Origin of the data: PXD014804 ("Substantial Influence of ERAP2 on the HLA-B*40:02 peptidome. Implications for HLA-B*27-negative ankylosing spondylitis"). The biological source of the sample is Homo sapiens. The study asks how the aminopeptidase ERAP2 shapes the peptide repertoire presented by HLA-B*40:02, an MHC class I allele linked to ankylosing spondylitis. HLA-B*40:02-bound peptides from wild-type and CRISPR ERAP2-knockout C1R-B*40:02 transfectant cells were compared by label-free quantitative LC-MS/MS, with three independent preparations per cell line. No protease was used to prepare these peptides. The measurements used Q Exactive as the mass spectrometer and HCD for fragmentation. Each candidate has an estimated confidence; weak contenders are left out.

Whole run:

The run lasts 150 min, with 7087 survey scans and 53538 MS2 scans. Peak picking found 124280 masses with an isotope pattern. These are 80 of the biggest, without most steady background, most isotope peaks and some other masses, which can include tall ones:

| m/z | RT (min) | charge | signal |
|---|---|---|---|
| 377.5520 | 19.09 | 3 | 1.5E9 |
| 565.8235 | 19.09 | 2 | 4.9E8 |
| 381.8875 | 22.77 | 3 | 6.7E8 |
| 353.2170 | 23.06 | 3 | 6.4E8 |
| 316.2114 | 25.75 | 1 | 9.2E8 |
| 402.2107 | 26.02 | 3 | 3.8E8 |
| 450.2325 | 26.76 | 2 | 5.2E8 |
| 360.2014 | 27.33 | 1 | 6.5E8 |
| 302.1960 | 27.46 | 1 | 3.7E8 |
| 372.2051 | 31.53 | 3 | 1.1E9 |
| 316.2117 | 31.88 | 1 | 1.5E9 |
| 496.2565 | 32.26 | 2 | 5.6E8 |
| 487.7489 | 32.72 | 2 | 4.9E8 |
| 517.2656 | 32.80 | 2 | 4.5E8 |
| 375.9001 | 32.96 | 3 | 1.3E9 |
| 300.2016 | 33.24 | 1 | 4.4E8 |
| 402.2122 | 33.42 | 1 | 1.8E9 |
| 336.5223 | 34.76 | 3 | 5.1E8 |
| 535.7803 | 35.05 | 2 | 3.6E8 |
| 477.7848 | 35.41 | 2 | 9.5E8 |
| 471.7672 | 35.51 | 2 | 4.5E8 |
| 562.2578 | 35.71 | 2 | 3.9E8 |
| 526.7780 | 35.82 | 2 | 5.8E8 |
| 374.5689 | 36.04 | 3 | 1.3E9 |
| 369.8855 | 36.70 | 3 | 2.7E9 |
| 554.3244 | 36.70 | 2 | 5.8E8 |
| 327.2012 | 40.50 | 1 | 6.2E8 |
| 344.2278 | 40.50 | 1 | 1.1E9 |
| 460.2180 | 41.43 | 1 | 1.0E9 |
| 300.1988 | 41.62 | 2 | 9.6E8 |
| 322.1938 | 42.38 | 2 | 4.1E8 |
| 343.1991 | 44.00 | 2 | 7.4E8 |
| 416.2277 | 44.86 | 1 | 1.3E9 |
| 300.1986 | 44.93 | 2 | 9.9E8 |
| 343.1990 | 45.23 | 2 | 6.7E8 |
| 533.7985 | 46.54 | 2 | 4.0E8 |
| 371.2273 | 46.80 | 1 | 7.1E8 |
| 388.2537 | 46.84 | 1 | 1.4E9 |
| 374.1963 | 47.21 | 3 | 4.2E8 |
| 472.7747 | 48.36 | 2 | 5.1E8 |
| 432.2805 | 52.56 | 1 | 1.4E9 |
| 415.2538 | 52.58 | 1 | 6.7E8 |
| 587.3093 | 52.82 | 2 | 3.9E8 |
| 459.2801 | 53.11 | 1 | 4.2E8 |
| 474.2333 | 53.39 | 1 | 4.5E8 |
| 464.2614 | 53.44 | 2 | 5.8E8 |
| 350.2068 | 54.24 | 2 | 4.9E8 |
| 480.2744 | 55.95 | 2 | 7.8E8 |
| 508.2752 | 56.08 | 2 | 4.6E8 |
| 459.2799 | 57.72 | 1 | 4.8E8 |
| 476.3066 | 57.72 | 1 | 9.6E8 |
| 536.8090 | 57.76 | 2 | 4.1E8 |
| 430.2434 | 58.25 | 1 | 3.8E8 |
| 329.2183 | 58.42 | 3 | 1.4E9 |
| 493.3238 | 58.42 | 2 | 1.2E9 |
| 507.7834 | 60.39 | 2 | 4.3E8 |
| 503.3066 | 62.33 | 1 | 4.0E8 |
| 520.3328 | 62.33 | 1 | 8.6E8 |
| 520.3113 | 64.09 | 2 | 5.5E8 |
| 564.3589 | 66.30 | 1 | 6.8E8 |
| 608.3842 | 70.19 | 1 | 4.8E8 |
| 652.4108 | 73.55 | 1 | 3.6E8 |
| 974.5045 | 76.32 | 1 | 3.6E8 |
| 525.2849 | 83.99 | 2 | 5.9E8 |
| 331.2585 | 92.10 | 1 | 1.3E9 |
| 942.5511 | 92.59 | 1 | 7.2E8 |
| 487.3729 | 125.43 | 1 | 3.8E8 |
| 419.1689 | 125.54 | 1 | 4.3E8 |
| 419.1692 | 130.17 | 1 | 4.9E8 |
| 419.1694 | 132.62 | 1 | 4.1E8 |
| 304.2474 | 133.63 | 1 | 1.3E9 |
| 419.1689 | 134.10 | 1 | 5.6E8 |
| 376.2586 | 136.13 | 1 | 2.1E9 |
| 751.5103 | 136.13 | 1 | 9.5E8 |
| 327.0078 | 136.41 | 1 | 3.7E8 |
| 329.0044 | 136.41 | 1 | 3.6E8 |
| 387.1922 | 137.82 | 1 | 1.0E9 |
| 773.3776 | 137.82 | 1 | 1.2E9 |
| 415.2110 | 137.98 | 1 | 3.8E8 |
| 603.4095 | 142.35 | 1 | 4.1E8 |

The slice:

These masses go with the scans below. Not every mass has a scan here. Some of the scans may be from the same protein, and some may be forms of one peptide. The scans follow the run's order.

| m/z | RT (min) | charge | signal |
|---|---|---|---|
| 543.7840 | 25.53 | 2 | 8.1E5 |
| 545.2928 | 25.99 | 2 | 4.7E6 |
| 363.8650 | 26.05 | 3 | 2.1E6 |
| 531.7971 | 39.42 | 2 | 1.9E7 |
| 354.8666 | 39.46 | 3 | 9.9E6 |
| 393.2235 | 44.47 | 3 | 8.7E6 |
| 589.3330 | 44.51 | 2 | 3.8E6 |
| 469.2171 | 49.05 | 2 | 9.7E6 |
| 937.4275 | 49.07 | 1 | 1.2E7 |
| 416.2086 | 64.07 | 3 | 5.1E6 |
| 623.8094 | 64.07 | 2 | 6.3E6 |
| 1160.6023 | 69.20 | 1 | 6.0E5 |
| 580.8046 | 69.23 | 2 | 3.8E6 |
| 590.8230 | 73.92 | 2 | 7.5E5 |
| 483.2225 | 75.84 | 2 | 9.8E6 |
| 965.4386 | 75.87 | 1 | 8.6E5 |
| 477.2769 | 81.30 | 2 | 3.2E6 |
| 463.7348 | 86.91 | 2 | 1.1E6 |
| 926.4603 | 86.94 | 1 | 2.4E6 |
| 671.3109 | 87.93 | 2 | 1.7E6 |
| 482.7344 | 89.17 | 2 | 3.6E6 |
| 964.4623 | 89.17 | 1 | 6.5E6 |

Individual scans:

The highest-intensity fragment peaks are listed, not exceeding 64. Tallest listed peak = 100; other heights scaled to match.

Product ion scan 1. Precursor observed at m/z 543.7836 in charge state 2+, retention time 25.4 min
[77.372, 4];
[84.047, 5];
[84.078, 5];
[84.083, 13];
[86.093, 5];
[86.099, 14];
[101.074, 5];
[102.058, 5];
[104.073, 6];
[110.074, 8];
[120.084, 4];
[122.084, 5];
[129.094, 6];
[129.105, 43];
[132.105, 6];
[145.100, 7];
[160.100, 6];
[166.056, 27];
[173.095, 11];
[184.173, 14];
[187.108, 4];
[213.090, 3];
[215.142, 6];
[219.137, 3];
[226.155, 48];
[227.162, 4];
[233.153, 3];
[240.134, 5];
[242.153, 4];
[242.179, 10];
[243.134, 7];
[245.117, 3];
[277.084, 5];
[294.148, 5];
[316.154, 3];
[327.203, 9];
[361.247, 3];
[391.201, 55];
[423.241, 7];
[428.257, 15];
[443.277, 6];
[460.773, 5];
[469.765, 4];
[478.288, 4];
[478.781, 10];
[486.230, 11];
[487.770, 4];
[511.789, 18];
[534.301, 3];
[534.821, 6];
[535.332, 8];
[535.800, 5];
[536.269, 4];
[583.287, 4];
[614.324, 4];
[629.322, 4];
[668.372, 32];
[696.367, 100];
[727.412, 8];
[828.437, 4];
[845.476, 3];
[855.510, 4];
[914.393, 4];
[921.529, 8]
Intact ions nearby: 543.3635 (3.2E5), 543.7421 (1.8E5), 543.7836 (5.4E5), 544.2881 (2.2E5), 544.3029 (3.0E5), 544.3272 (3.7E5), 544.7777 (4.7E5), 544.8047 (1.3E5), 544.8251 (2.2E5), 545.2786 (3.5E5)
Assignment: REAEPIPKM[Oxidation] [confident, 99%]
From: Triple functional domain protein (TRIO, O75962)
Assignments:
  86.099 immonium L/I
  166.056 y1
  294.148 y2
  327.203 y3-CH4SO
  391.201 y3
  486.230 b4
  511.789 parent-CH4SO++
  583.287 b5
  668.372 a6
  696.367 b6
  921.529 b8

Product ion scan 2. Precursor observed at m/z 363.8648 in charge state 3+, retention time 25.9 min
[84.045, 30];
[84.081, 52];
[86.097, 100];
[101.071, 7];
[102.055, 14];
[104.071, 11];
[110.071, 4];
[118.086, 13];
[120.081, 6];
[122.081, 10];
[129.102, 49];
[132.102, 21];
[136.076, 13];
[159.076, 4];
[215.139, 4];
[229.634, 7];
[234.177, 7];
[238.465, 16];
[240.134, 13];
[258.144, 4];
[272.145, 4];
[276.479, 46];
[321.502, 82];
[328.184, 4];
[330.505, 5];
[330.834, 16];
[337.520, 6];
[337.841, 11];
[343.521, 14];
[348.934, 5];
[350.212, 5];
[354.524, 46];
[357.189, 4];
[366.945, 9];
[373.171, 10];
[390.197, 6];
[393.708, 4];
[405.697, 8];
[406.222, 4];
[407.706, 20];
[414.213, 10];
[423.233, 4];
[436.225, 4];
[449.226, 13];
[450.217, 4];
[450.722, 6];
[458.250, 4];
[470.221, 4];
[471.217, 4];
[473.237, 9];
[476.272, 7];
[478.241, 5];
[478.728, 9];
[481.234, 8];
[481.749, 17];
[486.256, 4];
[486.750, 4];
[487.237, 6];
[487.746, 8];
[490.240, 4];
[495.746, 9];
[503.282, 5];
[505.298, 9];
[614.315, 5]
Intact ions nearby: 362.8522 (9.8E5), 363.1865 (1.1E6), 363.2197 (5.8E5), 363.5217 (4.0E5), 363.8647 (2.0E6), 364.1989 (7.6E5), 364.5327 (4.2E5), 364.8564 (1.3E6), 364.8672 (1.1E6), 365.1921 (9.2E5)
Assignment: KEDIQKETV [confident, 99%]
From: X-ray repair cross-complementing protein 5 (XRCC5, P13010)
Assignments:
  84.045 immonium E-H2O
  84.081 immonium K-NH3
  86.097 immonium L/I
  101.071 immonium Q
  102.055 immonium E
  118.086 y1
  229.634 y4-H2O++
  240.134 b2-H2O
  258.144 b2
  373.171 b3
  436.225 b7++
  476.272 y4
  478.241 b8-NH3++
  486.256 b4
  486.750 b8++
  614.315 b5

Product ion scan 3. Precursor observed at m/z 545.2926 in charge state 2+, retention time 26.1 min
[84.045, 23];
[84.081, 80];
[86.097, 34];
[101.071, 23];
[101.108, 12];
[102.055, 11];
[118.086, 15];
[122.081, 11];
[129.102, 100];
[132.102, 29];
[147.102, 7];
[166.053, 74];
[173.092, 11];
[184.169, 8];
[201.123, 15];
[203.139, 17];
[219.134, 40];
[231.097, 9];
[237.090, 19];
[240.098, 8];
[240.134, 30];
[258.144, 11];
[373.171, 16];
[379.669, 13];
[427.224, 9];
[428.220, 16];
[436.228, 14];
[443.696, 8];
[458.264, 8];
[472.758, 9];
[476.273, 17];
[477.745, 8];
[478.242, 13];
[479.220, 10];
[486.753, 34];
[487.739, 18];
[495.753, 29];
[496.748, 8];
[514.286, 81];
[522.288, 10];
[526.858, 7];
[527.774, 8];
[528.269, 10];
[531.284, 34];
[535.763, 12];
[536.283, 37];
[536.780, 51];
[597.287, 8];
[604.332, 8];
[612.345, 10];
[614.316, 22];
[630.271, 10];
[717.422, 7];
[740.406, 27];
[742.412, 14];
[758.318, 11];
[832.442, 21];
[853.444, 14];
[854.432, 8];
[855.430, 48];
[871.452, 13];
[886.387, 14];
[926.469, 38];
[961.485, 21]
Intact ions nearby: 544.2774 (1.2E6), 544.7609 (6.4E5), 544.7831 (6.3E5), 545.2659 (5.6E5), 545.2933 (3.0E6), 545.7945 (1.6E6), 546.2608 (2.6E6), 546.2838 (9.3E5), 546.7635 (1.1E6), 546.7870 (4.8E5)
Same neutral mass as scan 2, in a different charge state and at about the same time. The peaks in common include scan 2's b2, b3, b5, b7++, b8++, y1 and y4.
Assignment: KEDIQKETV [confident, 99%]
From: X-ray repair cross-complementing protein 5 (XRCC5, P13010)
Assignments:
  84.045 immonium E-H2O
  84.081 immonium K-NH3
  86.097 immonium L/I
  101.071 immonium Q
  101.108 a1
  102.055 immonium E
  118.086 y1
  201.123 y2-H2O
  219.134 y2
  240.134 b2-H2O
  258.144 b2
  373.171 b3
  427.224 b7-H2O++
  436.228 b7++
  458.264 y4-H2O
  476.273 y4
  477.745 b8-H2O++
  478.242 b8-NH3++
  486.753 b8++
  536.283 parent-H2O++
  536.780 parent-NH3++
  597.287 b5-NH3
  604.332 y5
  614.316 b5
  717.422 y6
  742.412 b6
  832.442 y7
  853.444 b7-H2O
  854.432 b7-NH3
  871.452 b7
  961.485 y8
Probable second peptide in the scan: VERNLQDAM[Oxidation] [z=2] - y1 166.053, y2 237.090, b5 612.345, b6 740.406, b7 855.430, b8 926.469

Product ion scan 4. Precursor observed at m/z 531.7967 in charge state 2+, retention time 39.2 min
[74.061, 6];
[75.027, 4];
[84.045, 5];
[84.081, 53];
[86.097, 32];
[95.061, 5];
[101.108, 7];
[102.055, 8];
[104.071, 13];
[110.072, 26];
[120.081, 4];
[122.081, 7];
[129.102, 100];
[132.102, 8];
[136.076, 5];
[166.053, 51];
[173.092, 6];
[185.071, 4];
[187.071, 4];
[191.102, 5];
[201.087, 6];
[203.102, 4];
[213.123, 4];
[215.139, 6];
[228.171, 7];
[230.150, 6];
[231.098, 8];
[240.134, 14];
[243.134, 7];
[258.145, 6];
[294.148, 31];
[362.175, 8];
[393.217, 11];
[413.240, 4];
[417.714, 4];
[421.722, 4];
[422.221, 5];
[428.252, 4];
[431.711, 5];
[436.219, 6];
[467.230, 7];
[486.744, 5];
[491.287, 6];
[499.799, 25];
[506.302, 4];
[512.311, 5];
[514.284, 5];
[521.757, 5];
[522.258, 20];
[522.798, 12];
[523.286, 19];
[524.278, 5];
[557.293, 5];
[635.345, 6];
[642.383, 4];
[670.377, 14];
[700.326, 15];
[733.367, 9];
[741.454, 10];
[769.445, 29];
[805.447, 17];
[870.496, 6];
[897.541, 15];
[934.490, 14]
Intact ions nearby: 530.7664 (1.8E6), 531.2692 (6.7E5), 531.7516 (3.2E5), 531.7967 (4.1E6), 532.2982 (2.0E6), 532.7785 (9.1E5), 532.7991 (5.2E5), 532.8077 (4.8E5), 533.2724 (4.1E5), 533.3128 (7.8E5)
Assignment: KEGLEIVKM[Oxidation] [confident, 99%]
From: X-ray repair cross-complementing protein 5 (XRCC5, P13010)
Assignments:
  84.045 immonium E-H2O
  84.081 immonium K-NH3
  86.097 immonium L/I
  101.108 a1
  102.055 immonium E
  166.053 y1
  230.150 a2
  240.134 b2-H2O
  258.145 b2
  294.148 y2
  393.217 y3
  413.240 int GLEI
  428.252 b4
  499.799 parent-CH4SO++
  506.302 y4
  523.286 parent-NH3++
  557.293 b5
  635.345 y5
  642.383 a6
  670.377 b6
  741.454 a7
  769.445 b7
  805.447 y7
  870.496 y8-CH4SO
  897.541 b8
  934.490 y8

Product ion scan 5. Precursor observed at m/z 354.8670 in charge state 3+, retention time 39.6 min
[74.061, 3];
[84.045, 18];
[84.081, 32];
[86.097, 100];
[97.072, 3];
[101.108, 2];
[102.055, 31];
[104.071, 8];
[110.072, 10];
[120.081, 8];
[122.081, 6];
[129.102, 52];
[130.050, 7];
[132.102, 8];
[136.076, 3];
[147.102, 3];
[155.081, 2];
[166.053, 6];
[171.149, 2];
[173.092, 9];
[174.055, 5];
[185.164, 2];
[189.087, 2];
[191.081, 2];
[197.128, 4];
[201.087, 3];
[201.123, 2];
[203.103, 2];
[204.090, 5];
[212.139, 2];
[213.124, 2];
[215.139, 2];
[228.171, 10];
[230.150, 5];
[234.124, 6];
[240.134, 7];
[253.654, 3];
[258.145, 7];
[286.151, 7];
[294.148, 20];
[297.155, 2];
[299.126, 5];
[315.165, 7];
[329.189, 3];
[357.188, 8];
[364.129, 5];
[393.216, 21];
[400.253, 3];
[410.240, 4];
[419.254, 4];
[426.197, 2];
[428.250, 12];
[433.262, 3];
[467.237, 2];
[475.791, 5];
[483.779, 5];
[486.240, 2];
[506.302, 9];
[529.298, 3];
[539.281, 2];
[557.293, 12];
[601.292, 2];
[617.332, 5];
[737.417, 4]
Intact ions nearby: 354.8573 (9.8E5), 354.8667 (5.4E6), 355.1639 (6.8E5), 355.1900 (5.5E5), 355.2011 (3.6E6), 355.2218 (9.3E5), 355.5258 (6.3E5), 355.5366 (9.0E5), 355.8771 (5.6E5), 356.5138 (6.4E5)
Same neutral mass as scan 4, in a different charge state and at about the same time. Shared peaks include scan 4's b2, b4, b5, y1, y2, y3 and y4.
Assignment: KEGLEIVKM[Oxidation] [confident, 99%]
From: X-ray repair cross-complementing protein 5 (XRCC5, P13010)
Assignments:
  84.045 immonium E-H2O
  84.081 immonium K-NH3
  86.097 immonium L/I
  101.108 a1
  102.055 immonium E
  166.053 y1
  228.171 int VK
  230.150 a2
  240.134 b2-H2O
  253.654 y4++
  258.145 b2
  294.148 y2
  297.155 b3-H2O
  315.165 b3
  393.216 y3
  400.253 a4
  410.240 b4-H2O
  428.250 b4
  506.302 y4
  529.298 a5
  539.281 b5-H2O
  557.293 b5
  617.332 y5-H2O

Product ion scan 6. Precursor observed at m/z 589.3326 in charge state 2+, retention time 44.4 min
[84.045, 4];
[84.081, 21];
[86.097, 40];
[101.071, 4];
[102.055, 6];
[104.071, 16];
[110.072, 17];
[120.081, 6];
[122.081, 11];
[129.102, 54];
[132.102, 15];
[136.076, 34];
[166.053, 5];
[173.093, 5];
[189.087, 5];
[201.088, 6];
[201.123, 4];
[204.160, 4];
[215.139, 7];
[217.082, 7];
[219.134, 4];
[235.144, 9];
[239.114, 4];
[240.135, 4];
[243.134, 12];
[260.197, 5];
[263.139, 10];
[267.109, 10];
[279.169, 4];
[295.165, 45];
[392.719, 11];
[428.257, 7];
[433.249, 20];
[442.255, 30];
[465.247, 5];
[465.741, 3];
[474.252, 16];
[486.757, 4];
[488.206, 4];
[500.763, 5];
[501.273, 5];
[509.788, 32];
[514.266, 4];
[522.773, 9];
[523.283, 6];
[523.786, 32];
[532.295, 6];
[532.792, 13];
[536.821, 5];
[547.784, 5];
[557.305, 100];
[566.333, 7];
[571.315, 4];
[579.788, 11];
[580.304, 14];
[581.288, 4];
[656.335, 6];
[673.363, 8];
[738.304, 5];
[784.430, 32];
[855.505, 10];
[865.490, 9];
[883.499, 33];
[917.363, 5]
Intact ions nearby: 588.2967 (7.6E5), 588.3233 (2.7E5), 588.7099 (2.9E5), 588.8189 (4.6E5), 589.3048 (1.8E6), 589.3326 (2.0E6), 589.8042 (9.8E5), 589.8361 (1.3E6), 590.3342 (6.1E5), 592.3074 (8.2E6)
Assignment: LEREAGKVYL [confident, 99%]
From: Core-binding factor subunit beta (CBFB, Q13951)
Assignments:
  84.045 immonium E-H2O
  84.081 immonium K-NH3
  86.097 immonium L/I
  102.055 immonium E
  132.102 y1
  136.076 immonium Y
  173.093 int EA-CO
  201.088 int EA
  215.139 a2
  235.144 int VY-CO
  243.134 b2
  263.139 int VY
  295.165 y2
  392.719 b7++
  433.249 b8-H2O++
  442.255 b8++
  523.786 b9++
  532.792 y9++
  656.335 b6
  784.430 b7
  855.505 a8
  865.490 b8-H2O
  883.499 b8

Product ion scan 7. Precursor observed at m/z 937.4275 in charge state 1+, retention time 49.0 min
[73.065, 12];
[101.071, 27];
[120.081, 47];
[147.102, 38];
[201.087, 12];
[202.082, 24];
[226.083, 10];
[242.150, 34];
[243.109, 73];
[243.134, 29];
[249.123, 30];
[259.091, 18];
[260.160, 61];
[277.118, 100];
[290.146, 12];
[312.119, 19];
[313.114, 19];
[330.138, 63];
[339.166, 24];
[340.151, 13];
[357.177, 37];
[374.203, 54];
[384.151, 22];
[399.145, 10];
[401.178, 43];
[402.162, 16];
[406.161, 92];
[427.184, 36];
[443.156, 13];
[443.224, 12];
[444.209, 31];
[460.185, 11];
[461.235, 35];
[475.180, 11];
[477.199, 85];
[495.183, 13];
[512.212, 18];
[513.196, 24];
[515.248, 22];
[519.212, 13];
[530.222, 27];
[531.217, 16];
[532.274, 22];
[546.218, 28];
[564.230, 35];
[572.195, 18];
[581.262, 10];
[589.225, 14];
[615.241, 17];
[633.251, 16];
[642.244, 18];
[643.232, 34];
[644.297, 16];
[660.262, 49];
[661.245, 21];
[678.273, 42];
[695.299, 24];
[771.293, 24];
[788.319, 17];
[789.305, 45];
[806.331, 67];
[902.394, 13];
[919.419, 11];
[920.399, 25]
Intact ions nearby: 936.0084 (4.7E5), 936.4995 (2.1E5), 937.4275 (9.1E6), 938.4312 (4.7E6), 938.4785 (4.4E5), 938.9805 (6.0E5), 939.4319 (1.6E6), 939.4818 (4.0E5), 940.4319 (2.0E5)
Assignment: FEEASNQL [confident, 99%]
From: X-ray repair cross-complementing protein 5 (XRCC5, P13010)
Assignments:
  101.071 immonium Q
  120.081 immonium F
  201.087 int EA
  202.082 int SN
  242.150 y2-H2O
  243.109 int NQ
  249.123 a2
  259.091 int EE
  260.160 y2
  277.118 b2
  374.203 y3
  401.178 int ASNQ
  402.162 int EASN
  406.161 b3
  443.224 y4-H2O
  444.209 y4-NH3
  461.235 y4
  477.199 b4
  515.248 y5-NH3
  532.274 y5
  546.218 b5-H2O
  564.230 b5
  660.262 b6-H2O
  661.245 b6-NH3
  678.273 b6
  788.319 b7-H2O
  789.305 b7-NH3
  806.331 b7
  919.419 parent-H2O
  920.399 parent-NH3

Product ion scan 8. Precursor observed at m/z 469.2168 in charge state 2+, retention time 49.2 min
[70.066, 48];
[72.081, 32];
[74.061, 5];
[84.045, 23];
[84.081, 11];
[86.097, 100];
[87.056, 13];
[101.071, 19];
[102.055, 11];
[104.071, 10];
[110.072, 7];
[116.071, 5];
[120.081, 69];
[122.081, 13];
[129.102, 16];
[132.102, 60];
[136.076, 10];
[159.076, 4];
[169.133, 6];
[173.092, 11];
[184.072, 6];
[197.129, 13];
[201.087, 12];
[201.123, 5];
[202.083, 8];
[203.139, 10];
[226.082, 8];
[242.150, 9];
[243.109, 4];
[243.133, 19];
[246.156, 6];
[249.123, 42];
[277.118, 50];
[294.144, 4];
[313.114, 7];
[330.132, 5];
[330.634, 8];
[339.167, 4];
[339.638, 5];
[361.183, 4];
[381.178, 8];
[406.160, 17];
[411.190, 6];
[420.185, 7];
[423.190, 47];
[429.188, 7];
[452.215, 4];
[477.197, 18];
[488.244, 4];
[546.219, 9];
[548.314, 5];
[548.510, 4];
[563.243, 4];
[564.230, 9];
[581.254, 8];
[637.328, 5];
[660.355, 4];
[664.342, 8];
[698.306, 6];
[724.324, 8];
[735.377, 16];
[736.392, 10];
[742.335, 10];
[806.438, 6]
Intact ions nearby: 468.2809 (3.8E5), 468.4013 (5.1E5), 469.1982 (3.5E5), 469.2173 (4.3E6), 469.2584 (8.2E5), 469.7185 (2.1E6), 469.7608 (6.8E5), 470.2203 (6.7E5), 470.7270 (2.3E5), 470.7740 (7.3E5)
The same neutral mass as scan 7, at another charge and at about the same time. Recurring here: that scan's b2, b3, b4 and b5.
Assignment: FEEASNQL [confident, 98%]
From: X-ray repair cross-complementing protein 5 (XRCC5, P13010)
Assignments:
  84.045 immonium E-H2O
  86.097 immonium L/I
  87.056 immonium N
  101.071 immonium Q
  102.055 immonium E
  120.081 immonium F
  132.102 y1
  159.076 int AS
  173.092 int EA-CO
  184.072 int SN-H2O
  201.087 int EA
  202.083 int SN
  242.150 y2-H2O
  243.109 int NQ
  243.133 y2-NH3
  249.123 a2
  277.118 b2
  330.132 int EEA
  406.160 b3
  477.197 b4
  546.219 b5-H2O
  564.230 b5

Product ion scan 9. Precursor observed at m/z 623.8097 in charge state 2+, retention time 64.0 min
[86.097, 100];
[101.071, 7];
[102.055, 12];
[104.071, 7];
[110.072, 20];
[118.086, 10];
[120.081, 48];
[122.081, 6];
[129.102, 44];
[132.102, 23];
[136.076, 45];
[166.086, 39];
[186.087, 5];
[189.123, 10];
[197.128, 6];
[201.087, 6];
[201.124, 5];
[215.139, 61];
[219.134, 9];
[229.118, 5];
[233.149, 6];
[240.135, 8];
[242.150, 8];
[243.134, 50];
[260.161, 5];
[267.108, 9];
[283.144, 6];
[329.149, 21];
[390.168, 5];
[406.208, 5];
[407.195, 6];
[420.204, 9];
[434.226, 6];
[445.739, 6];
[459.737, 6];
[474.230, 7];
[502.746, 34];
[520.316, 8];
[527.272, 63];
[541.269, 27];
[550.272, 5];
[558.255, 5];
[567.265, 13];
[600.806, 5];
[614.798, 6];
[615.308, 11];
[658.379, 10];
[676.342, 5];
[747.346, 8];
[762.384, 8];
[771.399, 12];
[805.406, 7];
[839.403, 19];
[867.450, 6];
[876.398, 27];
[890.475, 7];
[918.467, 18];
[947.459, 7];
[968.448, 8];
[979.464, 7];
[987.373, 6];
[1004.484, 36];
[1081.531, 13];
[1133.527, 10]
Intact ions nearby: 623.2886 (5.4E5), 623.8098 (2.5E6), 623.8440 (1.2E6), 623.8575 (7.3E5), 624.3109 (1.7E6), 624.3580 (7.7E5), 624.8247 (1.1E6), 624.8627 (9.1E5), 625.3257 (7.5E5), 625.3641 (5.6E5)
Assignment: LEKERDFYF [confident, 99%]
From: Microtubule-associated protein RP/EB family member 1 (MAPRE1, Q15691) (or a close relative)
Assignments:
  86.097 immonium L/I
  102.055 immonium E
  120.081 immonium F
  136.076 immonium Y
  166.086 y1
  215.139 a2
  243.134 b2
  329.149 y2
  459.737 b7++
  502.746 y7++
  541.269 b8++
  558.255 y8-H2O++
  567.265 y8++
  614.798 parent-H2O++
  747.346 y5
  771.399 b6
  890.475 a7
  918.467 b7
  1004.484 y7
  1081.531 b8
  1133.527 y8

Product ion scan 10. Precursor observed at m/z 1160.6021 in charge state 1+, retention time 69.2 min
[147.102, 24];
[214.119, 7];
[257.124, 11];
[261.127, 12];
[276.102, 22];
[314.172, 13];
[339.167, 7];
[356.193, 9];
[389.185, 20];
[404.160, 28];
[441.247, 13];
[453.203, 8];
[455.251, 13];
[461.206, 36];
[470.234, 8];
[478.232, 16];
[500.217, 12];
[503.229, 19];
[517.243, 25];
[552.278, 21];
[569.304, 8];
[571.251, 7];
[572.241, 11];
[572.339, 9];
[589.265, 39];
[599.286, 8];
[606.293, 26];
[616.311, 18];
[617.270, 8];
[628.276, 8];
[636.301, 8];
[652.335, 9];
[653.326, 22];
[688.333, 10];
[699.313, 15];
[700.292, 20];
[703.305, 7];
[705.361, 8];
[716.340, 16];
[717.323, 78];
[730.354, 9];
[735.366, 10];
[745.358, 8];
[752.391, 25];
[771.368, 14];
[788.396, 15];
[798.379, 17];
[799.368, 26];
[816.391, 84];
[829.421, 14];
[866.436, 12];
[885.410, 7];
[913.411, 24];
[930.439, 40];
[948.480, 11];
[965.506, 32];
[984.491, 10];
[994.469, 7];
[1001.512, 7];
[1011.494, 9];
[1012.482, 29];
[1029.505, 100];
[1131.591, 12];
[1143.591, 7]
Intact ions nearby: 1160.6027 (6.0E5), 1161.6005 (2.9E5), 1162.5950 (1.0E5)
Assignment: AELM[Oxidation]QQVNVL [confident, 99%]
From: Microtubule-associated protein RP/EB family member 1 (MAPRE1, Q15691)
Assignments:
  214.119 int VN
  257.124 int QQ
  261.127 int LM[Oxidation]
  276.102 int M[Oxidation]Q
  314.172 b3
  356.193 int QQV
  389.185 int LM[Oxidation]Q
  404.160 int M[Oxidation]QQ
  441.247 int QVNV
  461.206 b4
  470.234 int QQVN
  503.229 int M[Oxidation]QQV
  517.243 int LM[Oxidation]QQ
  571.251 b5-H2O
  572.241 b5-NH3
  572.339 y5
  589.265 b5
  653.326 b6-CH4SO
  699.313 b6-H2O
  700.292 b6-NH3
  717.323 b6
  752.391 b7-CH4SO
  788.396 a7
  798.379 b7-H2O
  799.368 b7-NH3
  816.391 b7
  866.436 b8-CH4SO
  913.411 b8-NH3
  930.439 b8
  965.506 b9-CH4SO
  1001.512 a9
  1011.494 b9-H2O
  1012.482 b9-NH3
  1029.505 b9

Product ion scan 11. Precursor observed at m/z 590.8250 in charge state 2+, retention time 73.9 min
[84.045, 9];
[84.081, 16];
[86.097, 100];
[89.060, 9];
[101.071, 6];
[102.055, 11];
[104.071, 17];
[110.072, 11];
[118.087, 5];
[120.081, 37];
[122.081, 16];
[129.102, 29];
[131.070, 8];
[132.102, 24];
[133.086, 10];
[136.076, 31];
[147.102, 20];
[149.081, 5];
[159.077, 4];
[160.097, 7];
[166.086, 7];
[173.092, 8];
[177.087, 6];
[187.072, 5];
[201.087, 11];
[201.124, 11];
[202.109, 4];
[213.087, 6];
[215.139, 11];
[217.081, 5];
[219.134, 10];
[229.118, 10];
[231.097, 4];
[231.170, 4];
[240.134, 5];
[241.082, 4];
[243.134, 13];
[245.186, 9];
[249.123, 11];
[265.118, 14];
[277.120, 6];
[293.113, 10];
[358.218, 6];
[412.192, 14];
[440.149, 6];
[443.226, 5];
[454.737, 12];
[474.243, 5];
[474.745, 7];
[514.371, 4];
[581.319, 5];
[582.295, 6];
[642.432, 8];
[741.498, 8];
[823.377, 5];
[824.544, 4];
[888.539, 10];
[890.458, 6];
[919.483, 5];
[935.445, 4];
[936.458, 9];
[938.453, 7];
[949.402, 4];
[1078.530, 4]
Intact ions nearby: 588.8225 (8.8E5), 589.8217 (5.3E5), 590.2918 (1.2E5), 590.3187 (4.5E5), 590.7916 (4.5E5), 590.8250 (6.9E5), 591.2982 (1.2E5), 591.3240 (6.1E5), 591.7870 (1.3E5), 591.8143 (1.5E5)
Assignment: YEM[Oxidation]VQRILL [confident, 99%]
From: Ral GTPase-activating protein subunit alpha-2 (RALGAPA2, Q2PPJ7)
Assignments:
  84.045 immonium E-H2O
  86.097 immonium L/I
  101.071 immonium Q
  102.055 immonium E
  132.102 y1
  136.076 immonium Y
  245.186 y2
  265.118 a2
  293.113 b2
  412.192 b6++
  440.149 b3
  514.371 y4
  642.432 y5
  741.498 y6
  823.377 b6
  888.539 y7
  936.458 b7

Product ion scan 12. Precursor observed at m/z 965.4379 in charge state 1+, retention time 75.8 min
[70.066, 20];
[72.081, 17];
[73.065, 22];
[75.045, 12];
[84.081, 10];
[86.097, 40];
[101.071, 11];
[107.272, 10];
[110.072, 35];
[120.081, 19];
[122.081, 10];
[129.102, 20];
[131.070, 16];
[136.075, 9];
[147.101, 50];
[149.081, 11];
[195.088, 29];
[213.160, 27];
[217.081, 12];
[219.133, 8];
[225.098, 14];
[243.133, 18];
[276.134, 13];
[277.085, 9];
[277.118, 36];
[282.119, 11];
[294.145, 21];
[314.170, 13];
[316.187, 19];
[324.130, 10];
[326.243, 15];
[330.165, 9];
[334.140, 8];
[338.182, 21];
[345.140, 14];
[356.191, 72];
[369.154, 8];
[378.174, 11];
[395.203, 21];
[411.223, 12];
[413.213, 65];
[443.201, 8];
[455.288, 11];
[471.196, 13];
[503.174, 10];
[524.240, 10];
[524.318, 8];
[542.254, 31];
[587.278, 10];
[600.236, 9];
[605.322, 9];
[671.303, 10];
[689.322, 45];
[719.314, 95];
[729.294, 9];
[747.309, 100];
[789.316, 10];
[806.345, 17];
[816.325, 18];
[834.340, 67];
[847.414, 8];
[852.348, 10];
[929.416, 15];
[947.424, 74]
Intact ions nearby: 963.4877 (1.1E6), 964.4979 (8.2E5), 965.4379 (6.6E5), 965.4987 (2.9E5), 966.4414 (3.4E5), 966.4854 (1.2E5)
Assignment: FEFEGHSL [confident, 99%]
From: Serine/threonine-protein kinase mTOR (MTOR, P42345)
Assignments:
  86.097 immonium L/I
  110.072 immonium H
  120.081 immonium F
  195.088 int GH
  219.133 y2
  225.098 int HS
  277.118 b2
  282.119 int GHS
  324.130 int EGH
  334.140 int FEG
  338.182 y3-H2O
  356.191 y3
  395.203 y4-H2O
  413.213 y4
  471.196 int FEGH
  524.240 y5-H2O
  542.254 y5
  689.322 y6
  719.314 a6
  729.294 b6-H2O
  747.309 b6
  806.345 a7
  816.325 b7-H2O
  834.340 b7
  947.424 parent-H2O

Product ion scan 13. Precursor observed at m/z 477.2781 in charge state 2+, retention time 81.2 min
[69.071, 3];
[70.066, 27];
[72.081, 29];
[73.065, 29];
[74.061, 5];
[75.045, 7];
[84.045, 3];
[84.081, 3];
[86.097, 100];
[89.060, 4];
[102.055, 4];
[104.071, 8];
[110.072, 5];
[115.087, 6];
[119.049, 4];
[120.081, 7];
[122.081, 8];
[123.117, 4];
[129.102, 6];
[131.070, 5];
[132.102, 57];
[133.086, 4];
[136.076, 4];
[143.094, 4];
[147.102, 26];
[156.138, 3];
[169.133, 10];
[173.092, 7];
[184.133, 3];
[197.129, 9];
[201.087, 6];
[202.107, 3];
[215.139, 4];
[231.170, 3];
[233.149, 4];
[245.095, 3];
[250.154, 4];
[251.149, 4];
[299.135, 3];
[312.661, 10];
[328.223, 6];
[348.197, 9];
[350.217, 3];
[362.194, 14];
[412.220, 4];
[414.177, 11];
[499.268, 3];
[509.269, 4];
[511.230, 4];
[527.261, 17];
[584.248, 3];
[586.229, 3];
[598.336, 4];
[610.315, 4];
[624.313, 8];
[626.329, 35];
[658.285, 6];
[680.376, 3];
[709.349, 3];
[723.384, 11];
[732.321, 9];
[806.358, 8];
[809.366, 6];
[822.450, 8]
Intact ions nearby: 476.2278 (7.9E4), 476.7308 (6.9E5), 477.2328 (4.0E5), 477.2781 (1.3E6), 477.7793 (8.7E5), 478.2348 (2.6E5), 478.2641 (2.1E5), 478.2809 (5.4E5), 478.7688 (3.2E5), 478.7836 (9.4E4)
Assignment: FEHLVPVI [confident, 99%]
From: Centrosomal protein of 70 kDa (CEP70, Q8NHQ1)
Assignments:
  70.066 immonium P
  72.081 immonium V
  84.045 immonium E-H2O
  86.097 immonium L/I
  102.055 immonium E
  110.072 immonium H
  120.081 immonium F
  132.102 y1
  169.133 int VP-CO
  197.129 int VP
  231.170 y2
  251.149 int HL
  328.223 y3
  350.217 int HLV
  362.194 b6++
  414.177 b3
  499.268 a4
  527.261 b4
  598.336 a5
  626.329 b5
  723.384 b6
  822.450 b7

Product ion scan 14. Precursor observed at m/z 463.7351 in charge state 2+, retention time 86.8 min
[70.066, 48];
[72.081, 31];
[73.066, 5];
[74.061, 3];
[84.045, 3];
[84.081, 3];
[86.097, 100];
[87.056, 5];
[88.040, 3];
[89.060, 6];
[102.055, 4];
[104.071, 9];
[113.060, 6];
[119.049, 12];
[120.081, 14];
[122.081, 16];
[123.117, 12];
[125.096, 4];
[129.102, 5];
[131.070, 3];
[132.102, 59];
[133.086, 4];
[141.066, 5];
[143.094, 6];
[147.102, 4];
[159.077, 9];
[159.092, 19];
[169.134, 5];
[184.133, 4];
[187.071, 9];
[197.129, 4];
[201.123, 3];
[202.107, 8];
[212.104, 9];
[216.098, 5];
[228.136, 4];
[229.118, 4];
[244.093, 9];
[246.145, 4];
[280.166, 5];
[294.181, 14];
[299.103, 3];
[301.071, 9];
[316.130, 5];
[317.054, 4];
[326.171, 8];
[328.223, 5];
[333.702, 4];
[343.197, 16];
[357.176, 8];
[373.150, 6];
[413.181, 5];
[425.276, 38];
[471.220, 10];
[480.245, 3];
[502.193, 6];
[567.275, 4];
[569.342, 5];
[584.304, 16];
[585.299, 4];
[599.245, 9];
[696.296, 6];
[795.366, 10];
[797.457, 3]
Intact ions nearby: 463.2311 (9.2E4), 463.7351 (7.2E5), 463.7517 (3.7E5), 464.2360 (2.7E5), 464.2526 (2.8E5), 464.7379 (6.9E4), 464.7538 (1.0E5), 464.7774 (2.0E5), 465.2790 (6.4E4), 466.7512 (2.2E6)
Assignment: GEWEPPVI [confident, 99%]
From: Calreticulin (CALR, P27797)
Assignments:
  70.066 immonium P
  72.081 immonium V
  84.045 immonium E-H2O
  86.097 immonium L/I
  102.055 immonium E
  132.102 y1
  159.077 a2
  159.092 immonium W
  169.134 int PV-CO
  187.071 b2
  197.129 int PV
  294.181 int PPV
  316.130 int EW
  328.223 y3
  373.150 b3
  413.181 int WEP
  425.276 y4
  502.193 b4
  599.245 b5
  696.296 b6
  795.366 b7

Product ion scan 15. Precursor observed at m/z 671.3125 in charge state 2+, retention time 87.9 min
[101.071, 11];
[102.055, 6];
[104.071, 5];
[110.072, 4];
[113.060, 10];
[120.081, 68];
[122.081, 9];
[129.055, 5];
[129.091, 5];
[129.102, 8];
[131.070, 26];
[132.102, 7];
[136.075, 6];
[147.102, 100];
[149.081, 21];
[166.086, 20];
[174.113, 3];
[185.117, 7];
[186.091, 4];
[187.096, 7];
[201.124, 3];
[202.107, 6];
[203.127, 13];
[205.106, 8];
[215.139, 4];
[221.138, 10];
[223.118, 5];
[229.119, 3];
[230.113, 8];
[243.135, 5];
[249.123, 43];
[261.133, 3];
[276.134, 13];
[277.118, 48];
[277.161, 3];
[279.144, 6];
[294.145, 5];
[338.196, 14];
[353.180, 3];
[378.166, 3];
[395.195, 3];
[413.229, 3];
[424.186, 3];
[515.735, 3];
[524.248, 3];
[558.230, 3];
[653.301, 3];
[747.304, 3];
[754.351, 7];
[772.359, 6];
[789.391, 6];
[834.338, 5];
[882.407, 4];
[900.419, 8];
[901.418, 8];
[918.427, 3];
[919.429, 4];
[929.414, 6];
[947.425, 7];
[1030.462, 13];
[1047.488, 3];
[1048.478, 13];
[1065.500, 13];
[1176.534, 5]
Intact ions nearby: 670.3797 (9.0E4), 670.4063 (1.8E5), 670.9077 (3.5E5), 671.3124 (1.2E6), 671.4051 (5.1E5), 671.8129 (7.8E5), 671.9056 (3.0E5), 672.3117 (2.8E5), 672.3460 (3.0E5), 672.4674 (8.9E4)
Relative to scan 12, the neutral mass is about 376.18 Da heavier. Shared peaks include scan 12's b2, b6 and b7. Shifted by that mass: scan 12's y4 to 789.391 (y7 here), y5 to 918.427 (y8 here), y6 to 1065.500 (y9 here).
Assignment: FEFEGHSLTQF [confident, 99%]
From: Serine/threonine-protein kinase mTOR (MTOR, P42345)
Assignments:
  101.071 immonium Q
  102.055 immonium E
  110.072 immonium H
  120.081 immonium F
  166.086 y1
  201.124 int SL
  215.139 int LT
  230.113 int TQ
  249.123 a2
  276.134 y2-H2O
  277.118 b2
  294.145 y2
  378.166 y3-NH3
  395.195 y3
  424.186 b3
  515.735 b9-H2O++
  524.248 y9-H2O++
  747.304 b6
  772.359 y7-NH3
  789.391 y7
  834.338 b7
  900.419 y8-H2O
  901.418 y8-H2O isotope
  918.427 y8
  919.429 a8
  929.414 b8-H2O
  947.425 b8
  1030.462 b9-H2O
  1047.488 y9-H2O
  1048.478 b9
  1065.500 y9
  1176.534 b10

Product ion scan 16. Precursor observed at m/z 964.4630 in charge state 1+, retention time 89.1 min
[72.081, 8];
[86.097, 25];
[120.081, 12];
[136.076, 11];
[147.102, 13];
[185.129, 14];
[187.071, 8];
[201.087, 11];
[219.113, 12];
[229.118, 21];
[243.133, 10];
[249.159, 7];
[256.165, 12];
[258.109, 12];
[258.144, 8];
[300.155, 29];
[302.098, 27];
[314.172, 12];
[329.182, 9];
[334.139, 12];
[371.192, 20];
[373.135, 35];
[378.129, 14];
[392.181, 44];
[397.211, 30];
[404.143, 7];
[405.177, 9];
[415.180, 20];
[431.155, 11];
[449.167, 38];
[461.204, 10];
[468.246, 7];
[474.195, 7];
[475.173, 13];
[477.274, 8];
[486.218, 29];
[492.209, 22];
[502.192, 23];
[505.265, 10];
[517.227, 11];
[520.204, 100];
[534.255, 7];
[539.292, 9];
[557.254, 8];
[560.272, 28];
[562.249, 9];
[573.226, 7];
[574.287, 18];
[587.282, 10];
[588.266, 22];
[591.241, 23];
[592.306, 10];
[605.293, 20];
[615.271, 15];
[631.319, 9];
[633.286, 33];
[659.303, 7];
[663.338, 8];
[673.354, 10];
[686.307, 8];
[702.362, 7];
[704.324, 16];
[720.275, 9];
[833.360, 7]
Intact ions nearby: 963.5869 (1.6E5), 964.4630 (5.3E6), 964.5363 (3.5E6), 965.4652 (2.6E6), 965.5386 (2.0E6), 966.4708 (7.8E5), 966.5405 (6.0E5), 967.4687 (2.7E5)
Assignment: AFDDAIAEL [fairly confident, 95%]
From: 14-3-3 protein epsilon (YWHAE, P62258) (or a close relative)
Assignments:
  86.097 immonium L/I
  120.081 immonium F
  219.113 b2
  243.133 y2-H2O
  256.165 int AIA
  300.155 int DAI
  302.098 int DDA
  314.172 y3-H2O
  334.139 b3
  371.192 int DAIA
  378.129 int FDD
  415.180 int DDAI
  431.155 b4-H2O
  449.167 b4
  492.209 a5
  502.192 b5-H2O
  520.204 b5
  605.293 a6
  615.271 b6-H2O
  633.286 b6
  686.307 b7-H2O
  704.324 b7
  833.360 b8

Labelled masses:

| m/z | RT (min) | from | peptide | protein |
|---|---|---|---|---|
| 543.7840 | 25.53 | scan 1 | REAEPIPKM[Oxidation] | TRIO |
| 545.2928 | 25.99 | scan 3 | KEDIQKETV | XRCC5 |
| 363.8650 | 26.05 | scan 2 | KEDIQKETV | XRCC5 |
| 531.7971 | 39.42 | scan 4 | KEGLEIVKM[Oxidation] | XRCC5 |
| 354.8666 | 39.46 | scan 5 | KEGLEIVKM[Oxidation] | XRCC5 |
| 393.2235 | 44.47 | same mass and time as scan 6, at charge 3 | LEREAGKVYL | CBFB |
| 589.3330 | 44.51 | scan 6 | LEREAGKVYL | CBFB |
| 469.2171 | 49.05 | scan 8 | FEEASNQL | XRCC5 |
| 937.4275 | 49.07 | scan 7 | FEEASNQL | XRCC5 |
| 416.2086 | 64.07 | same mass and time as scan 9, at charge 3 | LEKERDFYF | MAPRE1 (or a close relative) |
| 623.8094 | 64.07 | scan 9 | LEKERDFYF | MAPRE1 (or a close relative) |
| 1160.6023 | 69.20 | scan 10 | AELM[Oxidation]QQVNVL | MAPRE1 |
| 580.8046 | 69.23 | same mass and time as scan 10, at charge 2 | AELM[Oxidation]QQVNVL | MAPRE1 |
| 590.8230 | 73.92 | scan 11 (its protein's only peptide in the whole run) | YEM[Oxidation]VQRILL | RALGAPA2 (rests on one peptide) |
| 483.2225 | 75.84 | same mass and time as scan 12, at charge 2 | FEFEGHSL | MTOR |
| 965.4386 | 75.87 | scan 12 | FEFEGHSL | MTOR |
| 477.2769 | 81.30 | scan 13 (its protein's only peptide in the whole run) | FEHLVPVI | CEP70 (rests on one peptide) |
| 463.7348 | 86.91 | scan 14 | GEWEPPVI | CALR |
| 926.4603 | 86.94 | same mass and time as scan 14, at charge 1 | GEWEPPVI | CALR |
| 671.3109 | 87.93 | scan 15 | FEFEGHSLTQF | MTOR |
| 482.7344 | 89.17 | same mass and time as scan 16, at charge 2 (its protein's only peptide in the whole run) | AFDDAIAEL | YWHAE (or a close relative) (rests on one peptide) |
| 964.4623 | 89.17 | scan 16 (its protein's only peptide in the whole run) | AFDDAIAEL | YWHAE (or a close relative) (rests on one peptide) |

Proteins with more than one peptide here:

- Scans 2, 3, 4, 5, 7 and 8: 3 peptides of X-ray repair cross-complementing protein 5 (XRCC5, P13010). These scans cover residues 202-210, 286-294 and 609-616 of its 732 residues.
- Scans 9 and 10: 2 peptides of Microtubule-associated protein RP/EB family member 1 (MAPRE1, Q15691). These scans cover residues 194-203 and 210-218 of its 268 residues. 1 of the peptides could also come from a close relative.
- Scans 12 and 15: 2 peptides of Serine/threonine-protein kinase mTOR (MTOR, P42345). These scans cover residues 592-602 of its 2549 residues.